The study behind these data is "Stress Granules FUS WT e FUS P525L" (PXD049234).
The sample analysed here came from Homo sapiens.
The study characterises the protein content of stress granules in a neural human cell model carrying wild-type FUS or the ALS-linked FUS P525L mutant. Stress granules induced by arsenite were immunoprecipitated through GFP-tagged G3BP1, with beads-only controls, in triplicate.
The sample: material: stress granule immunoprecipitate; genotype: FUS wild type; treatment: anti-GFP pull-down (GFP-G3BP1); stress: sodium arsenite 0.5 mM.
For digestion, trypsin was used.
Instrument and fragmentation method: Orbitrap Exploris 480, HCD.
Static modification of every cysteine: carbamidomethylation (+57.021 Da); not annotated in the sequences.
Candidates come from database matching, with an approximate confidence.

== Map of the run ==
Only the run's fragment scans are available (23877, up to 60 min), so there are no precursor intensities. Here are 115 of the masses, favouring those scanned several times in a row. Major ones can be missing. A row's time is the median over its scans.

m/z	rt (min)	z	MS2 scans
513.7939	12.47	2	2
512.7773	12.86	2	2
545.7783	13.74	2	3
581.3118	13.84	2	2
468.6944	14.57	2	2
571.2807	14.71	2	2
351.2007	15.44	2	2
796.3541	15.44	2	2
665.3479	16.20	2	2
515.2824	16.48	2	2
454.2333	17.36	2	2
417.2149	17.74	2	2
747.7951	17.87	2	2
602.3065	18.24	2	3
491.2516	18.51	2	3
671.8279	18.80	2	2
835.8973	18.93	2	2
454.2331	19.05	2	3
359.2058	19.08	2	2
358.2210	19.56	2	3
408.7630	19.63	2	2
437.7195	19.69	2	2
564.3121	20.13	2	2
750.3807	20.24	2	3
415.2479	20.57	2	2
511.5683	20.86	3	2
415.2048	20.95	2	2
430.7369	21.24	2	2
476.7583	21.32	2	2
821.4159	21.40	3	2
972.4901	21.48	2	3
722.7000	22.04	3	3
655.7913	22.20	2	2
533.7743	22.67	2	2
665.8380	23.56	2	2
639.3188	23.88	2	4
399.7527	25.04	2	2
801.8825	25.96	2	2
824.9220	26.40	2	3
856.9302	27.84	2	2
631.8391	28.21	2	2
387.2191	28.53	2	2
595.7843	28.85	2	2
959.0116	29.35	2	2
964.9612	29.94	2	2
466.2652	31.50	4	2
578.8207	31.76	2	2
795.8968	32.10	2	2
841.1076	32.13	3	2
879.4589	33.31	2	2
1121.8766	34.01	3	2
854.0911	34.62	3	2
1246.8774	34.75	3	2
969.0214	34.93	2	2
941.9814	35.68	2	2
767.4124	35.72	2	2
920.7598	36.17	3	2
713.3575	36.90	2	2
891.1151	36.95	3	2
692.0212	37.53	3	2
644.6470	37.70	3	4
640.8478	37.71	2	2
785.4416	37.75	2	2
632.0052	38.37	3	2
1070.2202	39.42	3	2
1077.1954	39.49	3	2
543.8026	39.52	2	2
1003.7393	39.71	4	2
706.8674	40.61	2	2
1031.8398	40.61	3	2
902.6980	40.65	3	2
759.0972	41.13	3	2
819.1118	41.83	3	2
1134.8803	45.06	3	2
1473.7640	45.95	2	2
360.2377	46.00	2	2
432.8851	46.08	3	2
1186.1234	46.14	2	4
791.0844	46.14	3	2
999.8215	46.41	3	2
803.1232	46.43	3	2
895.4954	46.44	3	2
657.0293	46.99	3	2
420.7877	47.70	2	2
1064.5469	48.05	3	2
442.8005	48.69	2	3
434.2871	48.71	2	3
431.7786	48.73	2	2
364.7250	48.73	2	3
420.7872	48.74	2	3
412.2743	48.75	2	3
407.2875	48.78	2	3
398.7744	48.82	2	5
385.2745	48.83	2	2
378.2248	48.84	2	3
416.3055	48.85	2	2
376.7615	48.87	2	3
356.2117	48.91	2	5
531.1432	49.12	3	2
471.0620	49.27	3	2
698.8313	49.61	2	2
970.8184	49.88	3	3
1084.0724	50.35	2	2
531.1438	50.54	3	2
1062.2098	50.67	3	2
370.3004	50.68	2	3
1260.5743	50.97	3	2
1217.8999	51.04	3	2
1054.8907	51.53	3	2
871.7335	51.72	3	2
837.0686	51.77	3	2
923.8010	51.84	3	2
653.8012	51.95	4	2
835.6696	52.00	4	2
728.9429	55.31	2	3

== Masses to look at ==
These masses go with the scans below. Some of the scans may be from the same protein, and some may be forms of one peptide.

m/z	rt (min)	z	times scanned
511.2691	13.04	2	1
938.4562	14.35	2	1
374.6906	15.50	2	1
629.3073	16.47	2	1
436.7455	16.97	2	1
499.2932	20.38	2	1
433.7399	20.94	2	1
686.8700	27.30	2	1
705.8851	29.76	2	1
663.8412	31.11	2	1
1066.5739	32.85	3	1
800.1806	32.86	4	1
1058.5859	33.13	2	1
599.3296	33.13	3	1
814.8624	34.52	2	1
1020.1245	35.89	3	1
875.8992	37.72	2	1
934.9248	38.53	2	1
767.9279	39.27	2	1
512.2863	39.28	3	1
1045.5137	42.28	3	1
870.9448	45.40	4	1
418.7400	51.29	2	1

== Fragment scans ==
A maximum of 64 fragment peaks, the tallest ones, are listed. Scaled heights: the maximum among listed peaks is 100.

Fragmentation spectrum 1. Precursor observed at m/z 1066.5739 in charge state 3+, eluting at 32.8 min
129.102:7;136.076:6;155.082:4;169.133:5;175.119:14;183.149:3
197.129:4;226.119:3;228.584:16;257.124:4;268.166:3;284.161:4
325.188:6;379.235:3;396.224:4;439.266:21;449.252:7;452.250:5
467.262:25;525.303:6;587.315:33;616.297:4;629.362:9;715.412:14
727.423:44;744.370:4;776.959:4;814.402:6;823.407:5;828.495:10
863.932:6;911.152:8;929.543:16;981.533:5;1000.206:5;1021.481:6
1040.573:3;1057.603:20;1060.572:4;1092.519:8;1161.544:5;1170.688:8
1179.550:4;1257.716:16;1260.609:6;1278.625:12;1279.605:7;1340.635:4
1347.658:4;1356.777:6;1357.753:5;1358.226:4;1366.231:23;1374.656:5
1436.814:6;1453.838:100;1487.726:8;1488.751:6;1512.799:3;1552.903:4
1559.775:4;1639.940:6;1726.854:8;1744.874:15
ID: AGAGPLPSSESKYEIASVPVSLQTLKPVTDR (confidence 99%)
From: WD repeat-containing protein WRAP73 (WRAP73, Q9P2S5)
Matched peaks:
136.076 → imm Y
155.082 → int. GP
169.133 → int. VP-28
175.119 → y1
197.129 → int. VP
226.119 → int. AGP
257.124 → b4
268.166 → int. GPL
284.161 → int. SVP
439.266 → a6
449.252 → b6-18
467.262 → b6
525.303 → int. PVSLQ
587.315 → y5
616.297 → int. PSSESK
629.362 → y11^2
715.412 → y6
727.423 → y13^2
744.370 → b15^2
776.959 → y14^2
814.402 → b17-18^2
823.407 → b17^2
828.495 → y7
863.932 → b18-18^2
929.543 → y8
1000.206 → y28^3
1040.573 → y9-17
1057.603 → y9
1060.572 → prec-18^3
1170.688 → y10
1257.716 → y11
1356.777 → y12
1366.231 → y25^2
1374.656 → b14
1436.814 → y13-17
1453.838 → y13
1552.903 → y14
1639.940 → y15
1726.854 → b18-18
1744.874 → b18

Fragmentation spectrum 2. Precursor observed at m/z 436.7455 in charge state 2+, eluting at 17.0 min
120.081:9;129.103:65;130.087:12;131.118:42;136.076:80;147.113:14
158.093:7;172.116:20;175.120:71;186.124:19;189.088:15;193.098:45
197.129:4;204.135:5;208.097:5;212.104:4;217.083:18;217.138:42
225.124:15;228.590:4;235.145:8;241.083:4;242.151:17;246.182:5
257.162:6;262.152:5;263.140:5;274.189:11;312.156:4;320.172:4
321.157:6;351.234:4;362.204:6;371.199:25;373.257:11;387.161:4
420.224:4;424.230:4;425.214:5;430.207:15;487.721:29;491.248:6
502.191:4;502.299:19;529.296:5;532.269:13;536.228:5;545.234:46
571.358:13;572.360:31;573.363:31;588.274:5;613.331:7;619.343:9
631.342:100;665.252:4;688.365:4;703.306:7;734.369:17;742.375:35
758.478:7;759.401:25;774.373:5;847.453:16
ID: LQEEVVR (confidence 99%)
From: Ras GTPase-activating-like protein IQGAP3 (IQGAP3, Q86VI3)
Matched peaks:
158.093 → y1-17
175.120 → y1
225.124 → b2-17
242.151 → b2
257.162 → y2-17
274.189 → y2
373.257 → y3
502.299 → y4
613.331 → y5-18
631.342 → y5
742.375 → y6-17
759.401 → y6

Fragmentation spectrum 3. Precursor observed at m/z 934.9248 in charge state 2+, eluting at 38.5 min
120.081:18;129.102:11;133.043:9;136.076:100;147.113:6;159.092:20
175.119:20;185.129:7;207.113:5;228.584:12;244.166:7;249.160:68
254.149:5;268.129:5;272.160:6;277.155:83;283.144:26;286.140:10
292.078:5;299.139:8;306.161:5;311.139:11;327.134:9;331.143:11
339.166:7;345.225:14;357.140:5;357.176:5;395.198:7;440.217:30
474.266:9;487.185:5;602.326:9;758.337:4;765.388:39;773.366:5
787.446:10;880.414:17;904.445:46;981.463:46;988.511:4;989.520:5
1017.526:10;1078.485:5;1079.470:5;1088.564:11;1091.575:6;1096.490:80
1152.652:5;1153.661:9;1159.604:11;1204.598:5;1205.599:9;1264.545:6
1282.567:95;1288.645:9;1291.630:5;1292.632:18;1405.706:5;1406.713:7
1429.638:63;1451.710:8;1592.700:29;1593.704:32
ID: LYYFWDTDYQEGLR (confidence 99%)
From: DNA dC->dU-editing enzyme APOBEC-3F (APOBEC3F, Q8IUX4)
Matched peaks:
120.081 → imm F
136.076 → imm Y
159.092 → imm W
175.119 → y1
249.160 → a2
277.155 → b2
283.144 → int. YF-28
299.139 → int. YY-28
311.139 → int. YF
327.134 → int. YY
345.225 → y3
440.217 → b3
474.266 → y4
602.326 → y5
765.388 → y6
773.366 → b5
880.414 → y7
981.463 → y8
1078.485 → y9-18
1079.470 → y9-17
1096.490 → y9
1282.567 → y10
1429.638 → y11
1592.700 → y12
1593.704 → y12 M+1
Likely interfering peptide: LASFYEAAIPEMESAIK, 2+, precursor 935.47. Ions: y1 147.113, b2 185.129, b3 272.160, y8 904.445, y9 1017.526, y10 1088.564, y11 1159.604, y12 1288.645, y13 1451.710

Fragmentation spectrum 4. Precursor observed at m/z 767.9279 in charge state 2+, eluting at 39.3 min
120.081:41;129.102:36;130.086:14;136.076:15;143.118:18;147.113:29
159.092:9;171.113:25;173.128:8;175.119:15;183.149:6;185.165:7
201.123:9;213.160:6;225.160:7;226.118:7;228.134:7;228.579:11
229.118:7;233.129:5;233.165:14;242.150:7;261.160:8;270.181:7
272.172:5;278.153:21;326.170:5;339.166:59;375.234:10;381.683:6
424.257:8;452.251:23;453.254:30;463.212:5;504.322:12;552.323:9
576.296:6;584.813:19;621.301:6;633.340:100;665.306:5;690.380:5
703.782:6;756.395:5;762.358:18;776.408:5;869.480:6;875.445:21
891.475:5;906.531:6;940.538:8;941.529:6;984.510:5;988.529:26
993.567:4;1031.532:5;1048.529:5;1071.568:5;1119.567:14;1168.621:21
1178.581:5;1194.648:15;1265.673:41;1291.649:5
ID: GLVPPMHLADILMK (confidence 99%)
From: Protein RRP5 homolog (PDCD11, Q14690)
Matched peaks:
129.102 → y1-18
130.086 → y1-17
143.118 → a2
147.113 → y1
171.113 → b2
270.181 → b3
278.153 → y2
463.212 → int. PPMH
504.322 → y4
576.296 → y10-17^2
584.813 → y10^2
633.340 → y11^2
665.306 → int. PMHLAD
690.380 → y6
1031.532 → b10
1071.568 → y9
1168.621 → y10
1265.673 → y11

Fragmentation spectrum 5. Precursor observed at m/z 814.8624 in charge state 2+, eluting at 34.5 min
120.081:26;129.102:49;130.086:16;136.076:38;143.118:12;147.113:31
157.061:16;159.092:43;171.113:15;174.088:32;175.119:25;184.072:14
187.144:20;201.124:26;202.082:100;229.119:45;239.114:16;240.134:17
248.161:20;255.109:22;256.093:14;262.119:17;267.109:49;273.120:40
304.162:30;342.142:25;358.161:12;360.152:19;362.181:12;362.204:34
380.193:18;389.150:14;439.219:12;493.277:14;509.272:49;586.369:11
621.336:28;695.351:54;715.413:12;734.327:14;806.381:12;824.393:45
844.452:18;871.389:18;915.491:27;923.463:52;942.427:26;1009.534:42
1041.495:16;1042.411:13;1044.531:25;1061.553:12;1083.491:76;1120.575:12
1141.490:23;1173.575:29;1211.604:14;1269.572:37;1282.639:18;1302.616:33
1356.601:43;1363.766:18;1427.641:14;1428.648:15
ID: NSASWCVEWFNTK (confidence 99%)
From: E3 ubiquitin/ISG15 ligase TRIM25 (TRIM25, Q14258)
Matched peaks:
120.081 → imm F
129.102 → y1-18
130.086 → y1-17
147.113 → y1
159.092 → imm W
174.088 → a2
184.072 → b2-18
201.124 → int. VE-28
202.082 → b2
229.119 → int. VE
248.161 → y2
255.109 → b3-18
256.093 → b3-17
262.119 → int. FN
273.120 → b3
342.142 → b4-18
360.152 → b4
362.204 → y3
389.150 → int. CVE
509.272 → y4
695.351 → y5
806.381 → y6-18
824.393 → y6
923.463 → y7
1083.491 → y8
1269.572 → y9
1356.601 → y10
1427.641 → y11
1428.648 → y11 M+1

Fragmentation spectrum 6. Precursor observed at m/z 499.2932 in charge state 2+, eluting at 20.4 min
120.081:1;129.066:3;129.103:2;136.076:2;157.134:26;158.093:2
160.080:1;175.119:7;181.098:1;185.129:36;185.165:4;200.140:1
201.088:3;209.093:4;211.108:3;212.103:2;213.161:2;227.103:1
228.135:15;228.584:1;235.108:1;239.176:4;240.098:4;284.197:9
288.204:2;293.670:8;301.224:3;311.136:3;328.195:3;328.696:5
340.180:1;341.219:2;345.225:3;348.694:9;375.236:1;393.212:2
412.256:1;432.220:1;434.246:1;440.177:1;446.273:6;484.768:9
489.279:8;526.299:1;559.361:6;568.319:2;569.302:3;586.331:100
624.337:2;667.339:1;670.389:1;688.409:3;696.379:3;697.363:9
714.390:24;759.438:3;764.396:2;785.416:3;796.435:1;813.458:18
ID: GLIQPGGSLR (confidence 99%)
From: Immunoglobulin alpha-2 heavy chain (P0DOX2) (or a close relative)
Matched peaks:
158.093 → y1-17
175.119 → y1
212.103 → int. PGG
284.197 → b3
288.204 → y2
293.670 → y6^2
348.694 → y7-18^2
375.236 → y3
412.256 → b4
489.279 → y5
568.319 → y6-18
569.302 → y6-17
586.331 → y6
696.379 → y7-18
697.363 → y7-17
714.390 → y7

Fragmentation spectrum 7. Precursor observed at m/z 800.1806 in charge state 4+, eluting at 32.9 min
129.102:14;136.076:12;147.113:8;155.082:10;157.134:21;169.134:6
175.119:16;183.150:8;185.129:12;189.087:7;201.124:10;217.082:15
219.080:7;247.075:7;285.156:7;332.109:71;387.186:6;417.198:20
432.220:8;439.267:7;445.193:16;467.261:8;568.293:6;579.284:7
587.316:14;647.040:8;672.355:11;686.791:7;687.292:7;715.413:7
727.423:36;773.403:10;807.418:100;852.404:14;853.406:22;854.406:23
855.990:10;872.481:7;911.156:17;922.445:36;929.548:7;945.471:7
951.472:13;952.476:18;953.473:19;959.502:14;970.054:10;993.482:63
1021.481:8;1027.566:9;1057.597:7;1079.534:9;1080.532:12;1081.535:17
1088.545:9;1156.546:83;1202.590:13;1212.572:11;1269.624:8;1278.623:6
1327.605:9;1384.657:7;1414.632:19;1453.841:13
Same neutral mass as scan 1, at another charge and at about the same time. The peaks in common include scan 1's b6, y1, y5, y6, y8, y9, y13 and y13^2.
ID: AGAGPLPSSESKYEIASVPVSLQTLKPVTDR (confidence 90%)
From: WD repeat-containing protein WRAP73 (WRAP73, Q9P2S5)
Matched peaks:
136.076 → imm Y
175.119 → y1
285.156 → y5-18^2
439.267 → a6
467.261 → b6
587.316 → y5
715.413 → y6
727.423 → y13^2
855.990 → y16^2
911.156 → y25^3
929.548 → y8
1057.597 → y9
1453.841 → y13
Likely interfering peptide: SEDIYADPAAYVMR, 2+, precursor 800.87. Ions: b2 217.082, b3 332.109, b4 445.193, y4 568.293, y7 807.418, y8 922.445, y9 993.482, y10 1156.546, y11 1269.624, y12 1384.657

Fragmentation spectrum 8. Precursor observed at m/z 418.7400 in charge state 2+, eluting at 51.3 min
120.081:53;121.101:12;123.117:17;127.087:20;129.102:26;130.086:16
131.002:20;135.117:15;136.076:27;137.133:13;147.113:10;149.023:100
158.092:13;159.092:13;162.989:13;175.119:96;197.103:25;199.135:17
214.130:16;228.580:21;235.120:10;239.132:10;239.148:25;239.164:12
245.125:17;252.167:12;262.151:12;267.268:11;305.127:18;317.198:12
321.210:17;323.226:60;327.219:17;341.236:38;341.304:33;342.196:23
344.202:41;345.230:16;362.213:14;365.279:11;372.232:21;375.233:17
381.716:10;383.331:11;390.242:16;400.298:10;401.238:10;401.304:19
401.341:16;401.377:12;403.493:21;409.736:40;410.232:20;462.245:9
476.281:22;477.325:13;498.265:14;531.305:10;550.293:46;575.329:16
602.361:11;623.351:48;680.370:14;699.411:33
ID: GRFTISR (confidence 90%); else GRFTLSR (confidence 10%)
From: Immunoglobulin alpha-2 heavy chain (P0DOX2) (or a close relative)
Matched peaks (best match):
120.081 → imm F
158.092 → y1-17
175.119 → y1
197.103 → b2-17
214.130 → b2
245.125 → y2-17
262.151 → y2
375.233 → y3
381.716 → y6-17^2
409.736 → prec-18^2
410.232 → prec-17^2
462.245 → b4
476.281 → y4
575.329 → b5
623.351 → y5

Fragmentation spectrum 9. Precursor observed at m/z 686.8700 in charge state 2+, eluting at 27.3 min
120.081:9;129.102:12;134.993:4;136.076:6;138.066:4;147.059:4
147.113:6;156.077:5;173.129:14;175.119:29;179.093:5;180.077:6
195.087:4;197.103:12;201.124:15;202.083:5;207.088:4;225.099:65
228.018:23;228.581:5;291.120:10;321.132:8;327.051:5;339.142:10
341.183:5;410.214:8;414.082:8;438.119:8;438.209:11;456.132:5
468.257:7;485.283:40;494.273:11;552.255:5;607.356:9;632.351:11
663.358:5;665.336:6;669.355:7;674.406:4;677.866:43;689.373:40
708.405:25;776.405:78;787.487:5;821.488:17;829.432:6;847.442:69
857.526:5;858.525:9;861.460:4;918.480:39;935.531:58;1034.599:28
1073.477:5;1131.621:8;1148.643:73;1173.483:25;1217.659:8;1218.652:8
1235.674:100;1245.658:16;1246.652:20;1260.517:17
ID: HSNVNLTIFTAR (confidence 99%)
From: DNA dC->dU-editing enzyme APOBEC-3F (APOBEC3F, Q8IUX4) (or a close relative)
Matched peaks:
120.081 → imm F
175.119 → y1
197.103 → a2
202.083 → int. SN
207.088 → b2-18
225.099 → b2
321.132 → b3-18
339.142 → b3
410.214 → a4
438.209 → b4
494.273 → y4
552.255 → b5
607.356 → y5
665.336 → b6
677.866 → prec-18^2
708.405 → y6
821.488 → y7
861.460 → b8-18
935.531 → y8
1034.599 → y9
1131.621 → y10-17
1148.643 → y10
1217.659 → y11-18
1218.652 → y11-17
1235.674 → y11

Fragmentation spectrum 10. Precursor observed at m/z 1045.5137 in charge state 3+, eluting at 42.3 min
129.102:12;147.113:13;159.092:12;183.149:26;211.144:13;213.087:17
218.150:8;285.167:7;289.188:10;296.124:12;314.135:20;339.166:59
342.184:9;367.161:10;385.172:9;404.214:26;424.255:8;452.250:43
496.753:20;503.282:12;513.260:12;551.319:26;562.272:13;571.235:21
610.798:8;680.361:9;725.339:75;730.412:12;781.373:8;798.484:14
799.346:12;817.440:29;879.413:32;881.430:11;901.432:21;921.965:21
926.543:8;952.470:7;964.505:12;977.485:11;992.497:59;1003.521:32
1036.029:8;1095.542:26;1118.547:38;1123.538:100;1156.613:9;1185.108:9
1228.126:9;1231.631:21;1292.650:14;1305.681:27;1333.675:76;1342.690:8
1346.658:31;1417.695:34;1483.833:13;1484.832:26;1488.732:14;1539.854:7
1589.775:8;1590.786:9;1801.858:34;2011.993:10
ID: RQPMPDPGLMPLPDTAADLDWSNLVDAAK (confidence 99%)
From: Signal-induced proliferation-associated 1-like protein 1 (SIPA1L1, O43166)
Matched peaks:
129.102 → y1-18
147.113 → y1
159.092 → imm W
183.149 → int. PL-28
211.144 → int. PL
213.087 → int. PD
218.150 → y2
285.167 → b2
289.188 → y3
296.124 → int. PDT-18
314.135 → int. PDT
342.184 → int. LMP
367.161 → int. PDPG
385.172 → int. PDTA
404.214 → y4
496.753 → b9^2
503.282 → y5
513.260 → b4
562.272 → b10^2
571.235 → int. PDTAAD
610.798 → b11^2
725.339 → b6
730.412 → y7
817.440 → y8
879.413 → b8
901.432 → y17^2
964.505 → a9
992.497 → b9
1003.521 → y9
1095.542 → a10
1118.547 → y10
1123.538 → b10
1231.631 → y11
1305.681 → a12
1333.675 → b12
1346.658 → y12
1417.695 → y13
1488.732 → y14
1589.775 → y15
1590.786 → y15 M+1
1801.858 → y17
2011.993 → y19

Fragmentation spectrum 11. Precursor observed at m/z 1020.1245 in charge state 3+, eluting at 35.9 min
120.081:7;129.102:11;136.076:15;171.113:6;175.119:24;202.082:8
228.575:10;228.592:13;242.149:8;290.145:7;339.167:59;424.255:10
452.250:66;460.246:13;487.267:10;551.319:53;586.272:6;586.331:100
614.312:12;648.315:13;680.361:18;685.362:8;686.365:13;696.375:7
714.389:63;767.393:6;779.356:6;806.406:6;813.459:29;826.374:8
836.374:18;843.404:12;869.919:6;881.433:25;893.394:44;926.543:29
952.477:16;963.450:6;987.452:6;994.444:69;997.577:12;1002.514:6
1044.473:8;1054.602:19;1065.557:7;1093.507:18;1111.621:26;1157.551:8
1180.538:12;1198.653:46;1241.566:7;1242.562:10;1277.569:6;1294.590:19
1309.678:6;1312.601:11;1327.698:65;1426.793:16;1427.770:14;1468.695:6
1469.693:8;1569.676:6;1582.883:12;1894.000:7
ID: IGSSNMGPVGSGISGGMGSMNSVTGGMGMGLDR (confidence 99%)
From: Myelin expression factor 2 (MYEF2, Q9P2K5)
Matched peaks:
171.113 → b2
175.119 → y1
202.082 → int. GSG
290.145 → y2
460.246 → y4
648.315 → y6
779.356 → y7
826.374 → b9-17
836.374 → y8
843.404 → b9
893.394 → y9
987.452 → b11
994.444 → y10
1044.473 → b12
1093.507 → y11
1157.551 → b13
1180.538 → y12
1277.569 → y13-17
1294.590 → y13
1569.676 → y16

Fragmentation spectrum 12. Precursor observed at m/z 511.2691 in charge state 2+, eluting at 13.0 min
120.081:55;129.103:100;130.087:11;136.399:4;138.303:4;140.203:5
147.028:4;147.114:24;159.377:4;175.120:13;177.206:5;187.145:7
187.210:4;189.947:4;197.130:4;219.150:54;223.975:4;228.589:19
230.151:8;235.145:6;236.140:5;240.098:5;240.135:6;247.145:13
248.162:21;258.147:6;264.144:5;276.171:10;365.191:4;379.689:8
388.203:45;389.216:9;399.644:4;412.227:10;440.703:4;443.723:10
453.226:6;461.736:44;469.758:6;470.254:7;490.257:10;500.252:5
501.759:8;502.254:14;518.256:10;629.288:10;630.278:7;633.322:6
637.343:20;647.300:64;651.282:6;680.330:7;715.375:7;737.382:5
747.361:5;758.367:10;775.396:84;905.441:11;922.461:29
ID: VFKEENQK (confidence 99%)
From: Bcl-2-associated transcription factor 1 (BCLAF1, Q9NYF8)
Matched peaks:
120.081 → imm F
129.103 → y1-18
130.087 → y1-17
147.114 → y1
219.150 → a2
247.145 → b2
258.147 → y2-17
276.171 → int. FK
379.689 → y6-17^2
388.203 → y6^2
389.216 → y3
453.226 → y7-17^2
461.736 → y7^2
500.252 → y4-18
518.256 → y4
629.288 → y5-18
630.278 → y5-17
633.322 → b5
647.300 → y5
747.361 → b6
758.367 → y6-17
775.396 → y6
905.441 → y7-17
922.461 → y7

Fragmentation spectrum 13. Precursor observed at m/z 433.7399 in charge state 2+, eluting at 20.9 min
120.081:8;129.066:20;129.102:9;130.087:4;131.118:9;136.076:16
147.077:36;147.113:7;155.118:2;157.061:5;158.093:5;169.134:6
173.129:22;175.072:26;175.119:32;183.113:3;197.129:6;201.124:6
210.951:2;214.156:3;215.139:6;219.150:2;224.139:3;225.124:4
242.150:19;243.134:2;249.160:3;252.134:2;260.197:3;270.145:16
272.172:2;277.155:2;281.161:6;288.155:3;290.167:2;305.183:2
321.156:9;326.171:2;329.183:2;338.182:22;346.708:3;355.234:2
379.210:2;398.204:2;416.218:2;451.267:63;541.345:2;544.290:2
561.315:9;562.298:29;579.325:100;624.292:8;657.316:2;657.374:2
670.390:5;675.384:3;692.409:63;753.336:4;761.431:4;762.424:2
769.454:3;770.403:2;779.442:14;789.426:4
ID: SSLQLYR (confidence 99%)
From: Centrosomal protein of 68 kDa (CEP68, Q76N32)
Matched peaks:
136.076 → imm Y
147.077 → a2
157.061 → b2-18
158.093 → y1-17
173.129 → int. SL-28
175.072 → b2
175.119 → y1
183.113 → int. SL-18
201.124 → int. SL
214.156 → int. LQ-28
242.150 → int. LQ
249.160 → int. LY-28
270.145 → b3-18
277.155 → int. LY
288.155 → b3
290.167 → y4^2
321.156 → y2-17
329.183 → int. SLQ
338.182 → y2
346.708 → y5^2
355.234 → int. LQL
398.204 → b4-18
416.218 → b4
451.267 → y3
561.315 → y4-18
562.298 → y4-17
579.325 → y4
675.384 → y5-17
692.409 → y5
761.431 → y6-18
779.442 → y6

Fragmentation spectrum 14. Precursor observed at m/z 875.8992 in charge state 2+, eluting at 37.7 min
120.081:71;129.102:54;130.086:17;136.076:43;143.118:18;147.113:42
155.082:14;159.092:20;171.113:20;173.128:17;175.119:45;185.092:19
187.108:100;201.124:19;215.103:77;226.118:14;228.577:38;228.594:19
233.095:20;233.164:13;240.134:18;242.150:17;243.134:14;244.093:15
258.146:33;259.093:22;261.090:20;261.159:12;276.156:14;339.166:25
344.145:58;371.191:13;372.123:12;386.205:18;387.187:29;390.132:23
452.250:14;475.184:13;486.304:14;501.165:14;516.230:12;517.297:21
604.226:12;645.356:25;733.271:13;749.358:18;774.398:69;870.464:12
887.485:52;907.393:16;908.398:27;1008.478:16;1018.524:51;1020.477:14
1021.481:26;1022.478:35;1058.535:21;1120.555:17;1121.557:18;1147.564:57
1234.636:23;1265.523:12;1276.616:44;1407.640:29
ID: DVEMEEMIEQLQEK (confidence 99%)
From: Protein fantom (RPGRIP1L, Q68CZ1)
Matched peaks:
129.102 → y1-18
130.086 → y1-17
147.113 → y1
187.108 → a2
215.103 → b2
233.095 → int. EM-28
242.150 → int. QL
243.134 → int. IE
258.146 → y2-18
259.093 → int. EE
261.090 → int. EM
276.156 → y2
344.145 → b3
371.191 → int. IEQ
372.123 → int. EME-18
386.205 → y3-18
387.187 → y3-17
390.132 → int. EME
475.184 → b4
517.297 → y4
604.226 → b5
645.356 → y5
733.271 → b6
774.398 → y6
870.464 → y7-17
887.485 → y7
1018.524 → y8
1147.564 → y9
1276.616 → y10
1407.640 → y11

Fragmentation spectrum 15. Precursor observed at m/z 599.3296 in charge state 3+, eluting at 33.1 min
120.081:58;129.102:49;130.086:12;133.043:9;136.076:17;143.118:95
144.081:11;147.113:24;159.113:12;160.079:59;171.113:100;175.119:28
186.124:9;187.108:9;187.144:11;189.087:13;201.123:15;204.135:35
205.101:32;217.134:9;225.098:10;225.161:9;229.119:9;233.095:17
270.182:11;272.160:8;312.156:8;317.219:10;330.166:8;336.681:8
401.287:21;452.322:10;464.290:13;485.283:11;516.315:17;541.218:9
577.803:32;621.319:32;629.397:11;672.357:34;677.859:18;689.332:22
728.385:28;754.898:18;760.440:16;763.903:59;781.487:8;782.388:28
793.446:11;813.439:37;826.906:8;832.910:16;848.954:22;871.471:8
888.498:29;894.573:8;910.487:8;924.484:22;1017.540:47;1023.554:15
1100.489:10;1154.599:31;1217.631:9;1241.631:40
ID: VAVATLSHEQMIDLLR (confidence 99%)
From: Signal-induced proliferation-associated 1-like protein 1 (SIPA1L1, O43166)
Matched peaks:
143.118 → a2
171.113 → b2
175.119 → y1
201.123 → int. LS
225.098 → int. SH
229.119 → int. ID
270.182 → b3
272.160 → int. VAT
401.287 → y3
516.315 → y4
577.803 → y9^2
621.319 → y10^2
629.397 → y5
677.859 → y11^2
728.385 → y12^2
754.898 → b14^2
760.440 → y6
763.903 → y13^2
813.439 → y14^2
848.954 → y15^2
871.471 → y7-17
888.498 → y7
1017.540 → y8
1154.599 → y9
1241.631 → y10

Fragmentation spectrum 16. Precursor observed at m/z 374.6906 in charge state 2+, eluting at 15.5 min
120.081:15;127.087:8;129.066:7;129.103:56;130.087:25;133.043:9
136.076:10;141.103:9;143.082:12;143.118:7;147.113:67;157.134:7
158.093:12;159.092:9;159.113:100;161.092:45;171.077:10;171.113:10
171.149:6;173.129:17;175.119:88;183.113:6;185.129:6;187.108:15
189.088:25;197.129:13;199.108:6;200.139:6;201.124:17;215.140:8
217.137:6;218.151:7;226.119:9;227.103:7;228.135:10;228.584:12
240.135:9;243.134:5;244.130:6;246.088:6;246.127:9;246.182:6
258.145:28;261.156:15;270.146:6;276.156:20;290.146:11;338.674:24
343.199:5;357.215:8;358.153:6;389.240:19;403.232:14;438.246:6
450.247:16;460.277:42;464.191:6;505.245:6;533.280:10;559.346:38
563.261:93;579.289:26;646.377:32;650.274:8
ID: unassigned

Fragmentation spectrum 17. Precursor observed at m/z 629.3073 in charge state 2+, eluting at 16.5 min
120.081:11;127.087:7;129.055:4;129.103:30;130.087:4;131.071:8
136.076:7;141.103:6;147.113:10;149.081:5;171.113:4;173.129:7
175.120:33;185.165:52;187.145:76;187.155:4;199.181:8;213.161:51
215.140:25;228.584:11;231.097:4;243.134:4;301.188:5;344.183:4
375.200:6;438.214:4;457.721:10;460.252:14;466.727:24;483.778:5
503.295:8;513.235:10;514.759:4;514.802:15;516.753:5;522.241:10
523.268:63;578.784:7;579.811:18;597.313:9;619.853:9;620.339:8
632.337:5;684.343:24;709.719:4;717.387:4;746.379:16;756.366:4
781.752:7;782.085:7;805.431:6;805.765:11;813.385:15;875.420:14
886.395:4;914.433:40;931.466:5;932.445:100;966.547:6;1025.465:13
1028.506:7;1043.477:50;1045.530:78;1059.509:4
ID: TLETESHGLDR (confidence 99%)
From: Signal-induced proliferation-associated 1-like protein 1 (SIPA1L1, O43166)
Matched peaks:
175.120 → y1
187.145 → a2
215.140 → b2
344.183 → b3
457.721 → y8^2
460.252 → y4
513.235 → y9-18^2
522.241 → y9^2
578.784 → y10^2
597.313 → y5
684.343 → y6
813.385 → y7
914.433 → y8
1025.465 → y9-18
1043.477 → y9

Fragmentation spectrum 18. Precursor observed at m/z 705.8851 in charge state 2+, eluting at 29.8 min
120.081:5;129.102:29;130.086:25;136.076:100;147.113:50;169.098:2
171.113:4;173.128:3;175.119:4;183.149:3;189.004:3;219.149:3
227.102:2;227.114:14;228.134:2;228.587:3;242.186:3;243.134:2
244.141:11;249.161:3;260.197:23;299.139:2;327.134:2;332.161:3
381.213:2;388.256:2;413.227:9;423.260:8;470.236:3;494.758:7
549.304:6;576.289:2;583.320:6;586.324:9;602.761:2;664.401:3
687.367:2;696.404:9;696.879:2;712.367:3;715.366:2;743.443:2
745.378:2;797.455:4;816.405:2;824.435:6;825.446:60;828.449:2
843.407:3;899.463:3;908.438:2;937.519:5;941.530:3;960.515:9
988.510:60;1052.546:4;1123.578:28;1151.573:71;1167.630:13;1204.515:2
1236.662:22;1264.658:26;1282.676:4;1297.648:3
ID: SRPELLEYYIK (confidence 99%)
From: E3 ubiquitin/ISG15 ligase TRIM25 (TRIM25, Q14258)
Matched peaks:
129.102 → y1-18
130.086 → y1-17
136.076 → imm Y
147.113 → y1
227.102 → int. PE
227.114 → b2-17
242.186 → y2-18
243.134 → int. EL
244.141 → b2
260.197 → y2
299.139 → int. YY-28
327.134 → int. YY
413.227 → b7^2
423.260 → y3
470.236 → b4
494.758 → b8^2
576.289 → b9^2
583.320 → b5
586.324 → y4
696.404 → b6
696.879 → prec-18^2
715.366 → y5
745.378 → int. PELLEY
797.455 → a7
825.446 → b7
828.449 → y6
941.530 → y7
960.515 → a8
988.510 → b8
1123.578 → a9
1151.573 → b9
1167.630 → y9
1236.662 → a10
1264.658 → b10
Likely interfering peptide: SGKTELAEPIAIRPTSETVMYPAYAK, 4+, precursor 706.62. Ions: y3 381.213, y5 549.304, b7 687.367, y6 712.367, b8 816.405, y7 843.407

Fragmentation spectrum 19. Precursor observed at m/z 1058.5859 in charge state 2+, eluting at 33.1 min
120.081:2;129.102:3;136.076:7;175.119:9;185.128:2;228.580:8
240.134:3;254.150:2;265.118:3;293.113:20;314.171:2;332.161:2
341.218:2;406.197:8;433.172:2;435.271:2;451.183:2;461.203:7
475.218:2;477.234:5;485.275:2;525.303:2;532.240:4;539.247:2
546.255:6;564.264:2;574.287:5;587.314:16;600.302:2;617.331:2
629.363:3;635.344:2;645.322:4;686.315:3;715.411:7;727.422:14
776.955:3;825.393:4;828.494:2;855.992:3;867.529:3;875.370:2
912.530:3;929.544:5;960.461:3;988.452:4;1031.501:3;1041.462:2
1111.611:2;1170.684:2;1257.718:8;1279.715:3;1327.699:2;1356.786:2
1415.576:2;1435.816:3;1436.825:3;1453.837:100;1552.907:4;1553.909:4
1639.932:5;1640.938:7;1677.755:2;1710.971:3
Against scan 7, the neutral mass is about 1081.54 Da lighter. The peaks in common include that scan's y1, y5, y6, y8, y13, y13^2 and y16^2.
ID: YEIASVPVSLQTLKPVTDR (confidence 99%)
From: WD repeat-containing protein WRAP73 (WRAP73, Q9P2S5)
Matched peaks:
136.076 → imm Y
175.119 → y1
185.128 → int. IA
265.118 → a2
293.113 → b2
314.171 → int. EIA
406.197 → b3
477.234 → b4
525.303 → int. PVSLQ
546.255 → b5-18
564.264 → b5
587.314 → y5
629.363 → y11^2
645.322 → b6-18
715.411 → y6
727.422 → y13^2
776.955 → y14^2
828.494 → y7
855.992 → y16^2
912.530 → y17^2
929.544 → y8
1170.684 → y10
1257.718 → y11
1356.786 → y12
1435.816 → y13-18
1436.825 → y13-17
1453.837 → y13
1552.907 → y14
1553.909 → y14 M+1
1639.932 → y15
1640.938 → y15 M+1
1710.971 → y16

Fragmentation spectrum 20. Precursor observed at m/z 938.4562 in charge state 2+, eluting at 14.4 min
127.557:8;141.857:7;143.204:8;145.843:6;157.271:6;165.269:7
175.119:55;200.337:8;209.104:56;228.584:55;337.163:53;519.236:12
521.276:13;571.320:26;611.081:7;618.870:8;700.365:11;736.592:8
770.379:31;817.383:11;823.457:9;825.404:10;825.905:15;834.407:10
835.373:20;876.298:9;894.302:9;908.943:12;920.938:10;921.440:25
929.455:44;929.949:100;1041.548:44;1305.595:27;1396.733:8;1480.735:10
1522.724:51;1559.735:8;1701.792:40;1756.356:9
ID: AHQPQASDANREPVAER (confidence 90%)
From: Centrosomal protein of 68 kDa (CEP68, Q76N32)
Matched peaks:
175.119 → y1
209.104 → b2
337.163 → b3
521.276 → y9^2
571.320 → y5
700.365 → y6
770.379 → y14^2
825.404 → y15-18^2
825.905 → y15-17^2
834.407 → y15^2
835.373 → b8
929.455 → prec-18^2
929.949 → prec-17^2
1041.548 → y9
1305.595 → b12
1522.724 → y14-17
1701.792 → b16

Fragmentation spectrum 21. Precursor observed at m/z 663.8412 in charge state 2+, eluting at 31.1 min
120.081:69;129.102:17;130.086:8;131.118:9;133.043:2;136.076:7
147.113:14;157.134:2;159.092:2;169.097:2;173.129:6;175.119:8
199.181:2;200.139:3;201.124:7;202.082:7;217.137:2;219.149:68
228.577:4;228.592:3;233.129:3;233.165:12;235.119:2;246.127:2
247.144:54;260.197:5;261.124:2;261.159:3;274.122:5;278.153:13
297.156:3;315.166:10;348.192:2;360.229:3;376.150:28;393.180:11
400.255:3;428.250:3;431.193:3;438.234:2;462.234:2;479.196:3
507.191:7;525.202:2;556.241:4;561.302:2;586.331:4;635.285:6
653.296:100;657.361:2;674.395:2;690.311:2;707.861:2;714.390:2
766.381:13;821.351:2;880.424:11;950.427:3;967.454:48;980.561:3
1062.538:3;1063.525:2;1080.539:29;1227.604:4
ID: VFISNIPYDMK (confidence 99%)
From: Myelin expression factor 2 (MYEF2, Q9P2K5)
Matched peaks:
120.081 → imm F
129.102 → y1-18
130.086 → y1-17
136.076 → imm Y
147.113 → y1
173.129 → int. IS-28
201.124 → int. IS
202.082 → int. SN
219.149 → a2
233.165 → int. FI-28
247.144 → b2
261.124 → y2-17
261.159 → int. FI
278.153 → y2
297.156 → int. ISN-18
315.166 → int. ISN
348.192 → int. FIS
360.229 → b3
376.150 → y3-17
393.180 → y3
428.250 → int. ISNI
462.234 → int. FISN
507.191 → int. PYDM
556.241 → y4
561.302 → b5
635.285 → y5-18
653.296 → y5
657.361 → b6-17
766.381 → y6
880.424 → y7
950.427 → y8-17
967.454 → y8
1062.538 → y9-18
1080.539 → y9
1227.604 → y10

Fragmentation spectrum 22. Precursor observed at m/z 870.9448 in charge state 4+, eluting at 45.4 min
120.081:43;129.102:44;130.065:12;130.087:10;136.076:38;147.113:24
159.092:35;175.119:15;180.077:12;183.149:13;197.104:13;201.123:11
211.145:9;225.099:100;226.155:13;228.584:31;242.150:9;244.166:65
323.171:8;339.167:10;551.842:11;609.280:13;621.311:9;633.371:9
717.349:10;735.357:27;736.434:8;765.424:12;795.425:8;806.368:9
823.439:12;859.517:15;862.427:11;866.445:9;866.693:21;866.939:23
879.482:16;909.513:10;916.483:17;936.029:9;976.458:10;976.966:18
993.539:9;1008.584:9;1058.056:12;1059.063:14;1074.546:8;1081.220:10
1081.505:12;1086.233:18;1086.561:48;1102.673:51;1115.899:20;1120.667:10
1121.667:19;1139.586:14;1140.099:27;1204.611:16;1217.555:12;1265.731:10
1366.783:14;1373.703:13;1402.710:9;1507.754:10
ID: HSPLWNPNKEYEDLLDYTYPLRPGPQLPK (confidence 99%)
From: Centrosomal protein of 68 kDa (CEP68, Q76N32)
Matched peaks:
129.102 → y1-18
130.087 → y1-17
136.076 → imm Y
147.113 → y1
159.092 → imm W
183.149 → int. PL-28
197.104 → a2
211.145 → int. PL
225.099 → b2
226.155 → y2-18
242.150 → int. QL
244.166 → y2
551.842 → y10^2
621.311 → b5
633.371 → y11^2
717.349 → b6-18
735.357 → b6
736.434 → y7
765.424 → y13^2
866.445 → prec-18^4
866.693 → prec-17^4
866.939 → prec-17^4 M+1
879.482 → y15^2
936.029 → y16^2
976.458 → b16^2
976.966 → b16^2 M+1
993.539 → y17^2
1058.056 → y18^2
1074.546 → b9
1086.233 → y27^3
1086.561 → y27^3 M+1
1102.673 → y10
1139.586 → y19^2
1265.731 → y11
1366.783 → y12
1373.703 → y23^2

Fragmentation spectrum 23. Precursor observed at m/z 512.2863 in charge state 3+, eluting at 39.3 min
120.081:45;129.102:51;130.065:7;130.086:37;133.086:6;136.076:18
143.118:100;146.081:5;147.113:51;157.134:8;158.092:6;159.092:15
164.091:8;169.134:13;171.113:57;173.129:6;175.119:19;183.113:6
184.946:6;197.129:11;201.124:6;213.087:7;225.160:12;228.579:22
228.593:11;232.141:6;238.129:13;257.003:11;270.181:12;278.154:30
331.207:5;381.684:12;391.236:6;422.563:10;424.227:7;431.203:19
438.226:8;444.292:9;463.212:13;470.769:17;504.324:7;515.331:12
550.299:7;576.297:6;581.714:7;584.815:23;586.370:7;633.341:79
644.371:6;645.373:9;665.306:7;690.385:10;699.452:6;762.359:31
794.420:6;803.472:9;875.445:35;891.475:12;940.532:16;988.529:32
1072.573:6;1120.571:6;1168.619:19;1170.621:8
The same neutral mass as scan 4, at another charge and at about the same time. Recurring here: that scan's b3, y1, y2, y4, y6, y10, y10^2 and y11^2.
ID: GLVPPMHLADILMK (confidence 99%)
From: Protein RRP5 homolog (PDCD11, Q14690)
Matched peaks:
129.102 → y1-18
130.086 → y1-17
143.118 → a2
147.113 → y1
169.134 → int. VP-28
171.113 → b2
197.129 → int. VP
270.181 → b3
278.154 → y2
391.236 → y3
422.563 → y11^3
463.212 → int. PPMH
470.769 → y8^2
504.324 → y4
576.297 → y10-17^2
584.815 → y10^2
633.341 → y11^2
665.306 → int. PMHLAD
690.385 → y6
803.472 → y7
940.532 → y8
1168.619 → y10
Likely interfering peptide: DKLECELEALVGR, 3+, precursor 511.26. Ions: y1 175.119, y2 232.141, y3 331.207, y4 444.292, y5 515.331, y6 644.371

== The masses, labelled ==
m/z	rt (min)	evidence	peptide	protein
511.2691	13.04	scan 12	VFKEENQK	BCLAF1
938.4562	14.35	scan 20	AHQPQASDANREPVAER	CEP68
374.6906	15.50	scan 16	no label	-
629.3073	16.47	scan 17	TLETESHGLDR	SIPA1L1
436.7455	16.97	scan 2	LQEEVVR	IQGAP3
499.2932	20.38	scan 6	GLIQPGGSLR	Immunoglobulin alpha-2 heavy chain (P0DOX2) (or a close relative)
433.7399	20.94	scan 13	SSLQLYR	CEP68
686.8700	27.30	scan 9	HSNVNLTIFTAR	APOBEC3F (or a close relative)
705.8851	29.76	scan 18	SRPELLEYYIK	TRIM25
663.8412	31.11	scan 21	VFISNIPYDMK	MYEF2
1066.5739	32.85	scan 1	AGAGPLPSSESKYEIASVPVSLQTLKPVTDR	WRAP73
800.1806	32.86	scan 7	AGAGPLPSSESKYEIASVPVSLQTLKPVTDR	WRAP73
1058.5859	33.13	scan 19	YEIASVPVSLQTLKPVTDR	WRAP73
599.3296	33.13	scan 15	VAVATLSHEQMIDLLR	SIPA1L1
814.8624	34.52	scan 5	NSASWCVEWFNTK	TRIM25
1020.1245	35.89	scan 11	IGSSNMGPVGSGISGGMGSMNSVTGGMGMGLDR	MYEF2
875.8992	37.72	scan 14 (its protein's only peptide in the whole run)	DVEMEEMIEQLQEK	RPGRIP1L (rests on one peptide)
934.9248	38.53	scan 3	LYYFWDTDYQEGLR	APOBEC3F
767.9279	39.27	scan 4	GLVPPMHLADILMK	PDCD11
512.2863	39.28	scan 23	GLVPPMHLADILMK	PDCD11
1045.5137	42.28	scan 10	RQPMPDPGLMPLPDTAADLDWSNLVDAAK	SIPA1L1
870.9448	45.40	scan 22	HSPLWNPNKEYEDLLDYTYPLRPGPQLPK	CEP68
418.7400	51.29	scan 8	GRFTISR	Immunoglobulin alpha-2 heavy chain (P0DOX2) (or a close relative)

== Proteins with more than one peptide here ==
- Scans 1, 7 and 19: 2 peptides of WD repeat-containing protein WRAP73 (WRAP73, Q9P2S5). These scans cover residues 296-326 of its 460 residues.
- Scans 3 and 9: 2 peptides of DNA dC->dU-editing enzyme APOBEC-3F (APOBEC3F, Q8IUX4). These scans cover residues 294-319 of its 373 residues. 1 of the peptides could also come from a close relative.
- Scans 5 and 18: 2 peptides of E3 ubiquitin/ISG15 ligase TRIM25 (TRIM25, Q14258). These scans cover residues 448-458 and 545-557 of its 630 residues.
- Scans 6 and 8: 2 peptides of Immunoglobulin alpha-2 heavy chain (P0DOX2). These scans cover residues 10-19 and 65-71 of its 455 residues. Each could also come from a close relative.
- Scans 10, 15 and 17: 3 peptides of Signal-induced proliferation-associated 1-like protein 1 (SIPA1L1, O43166). These scans cover residues 1000-1015, 1376-1386 and 1659-1687 of its 1804 residues.
- Scans 11 and 21: 2 peptides of Myelin expression factor 2 (MYEF2, Q9P2K5). These scans cover residues 102-112 and 447-479 of its 600 residues.
- Scans 13, 20 and 22: 3 peptides of Centrosomal protein of 68 kDa (CEP68, Q76N32). These scans cover residues 78-94, 289-317 and 663-669 of its 757 residues.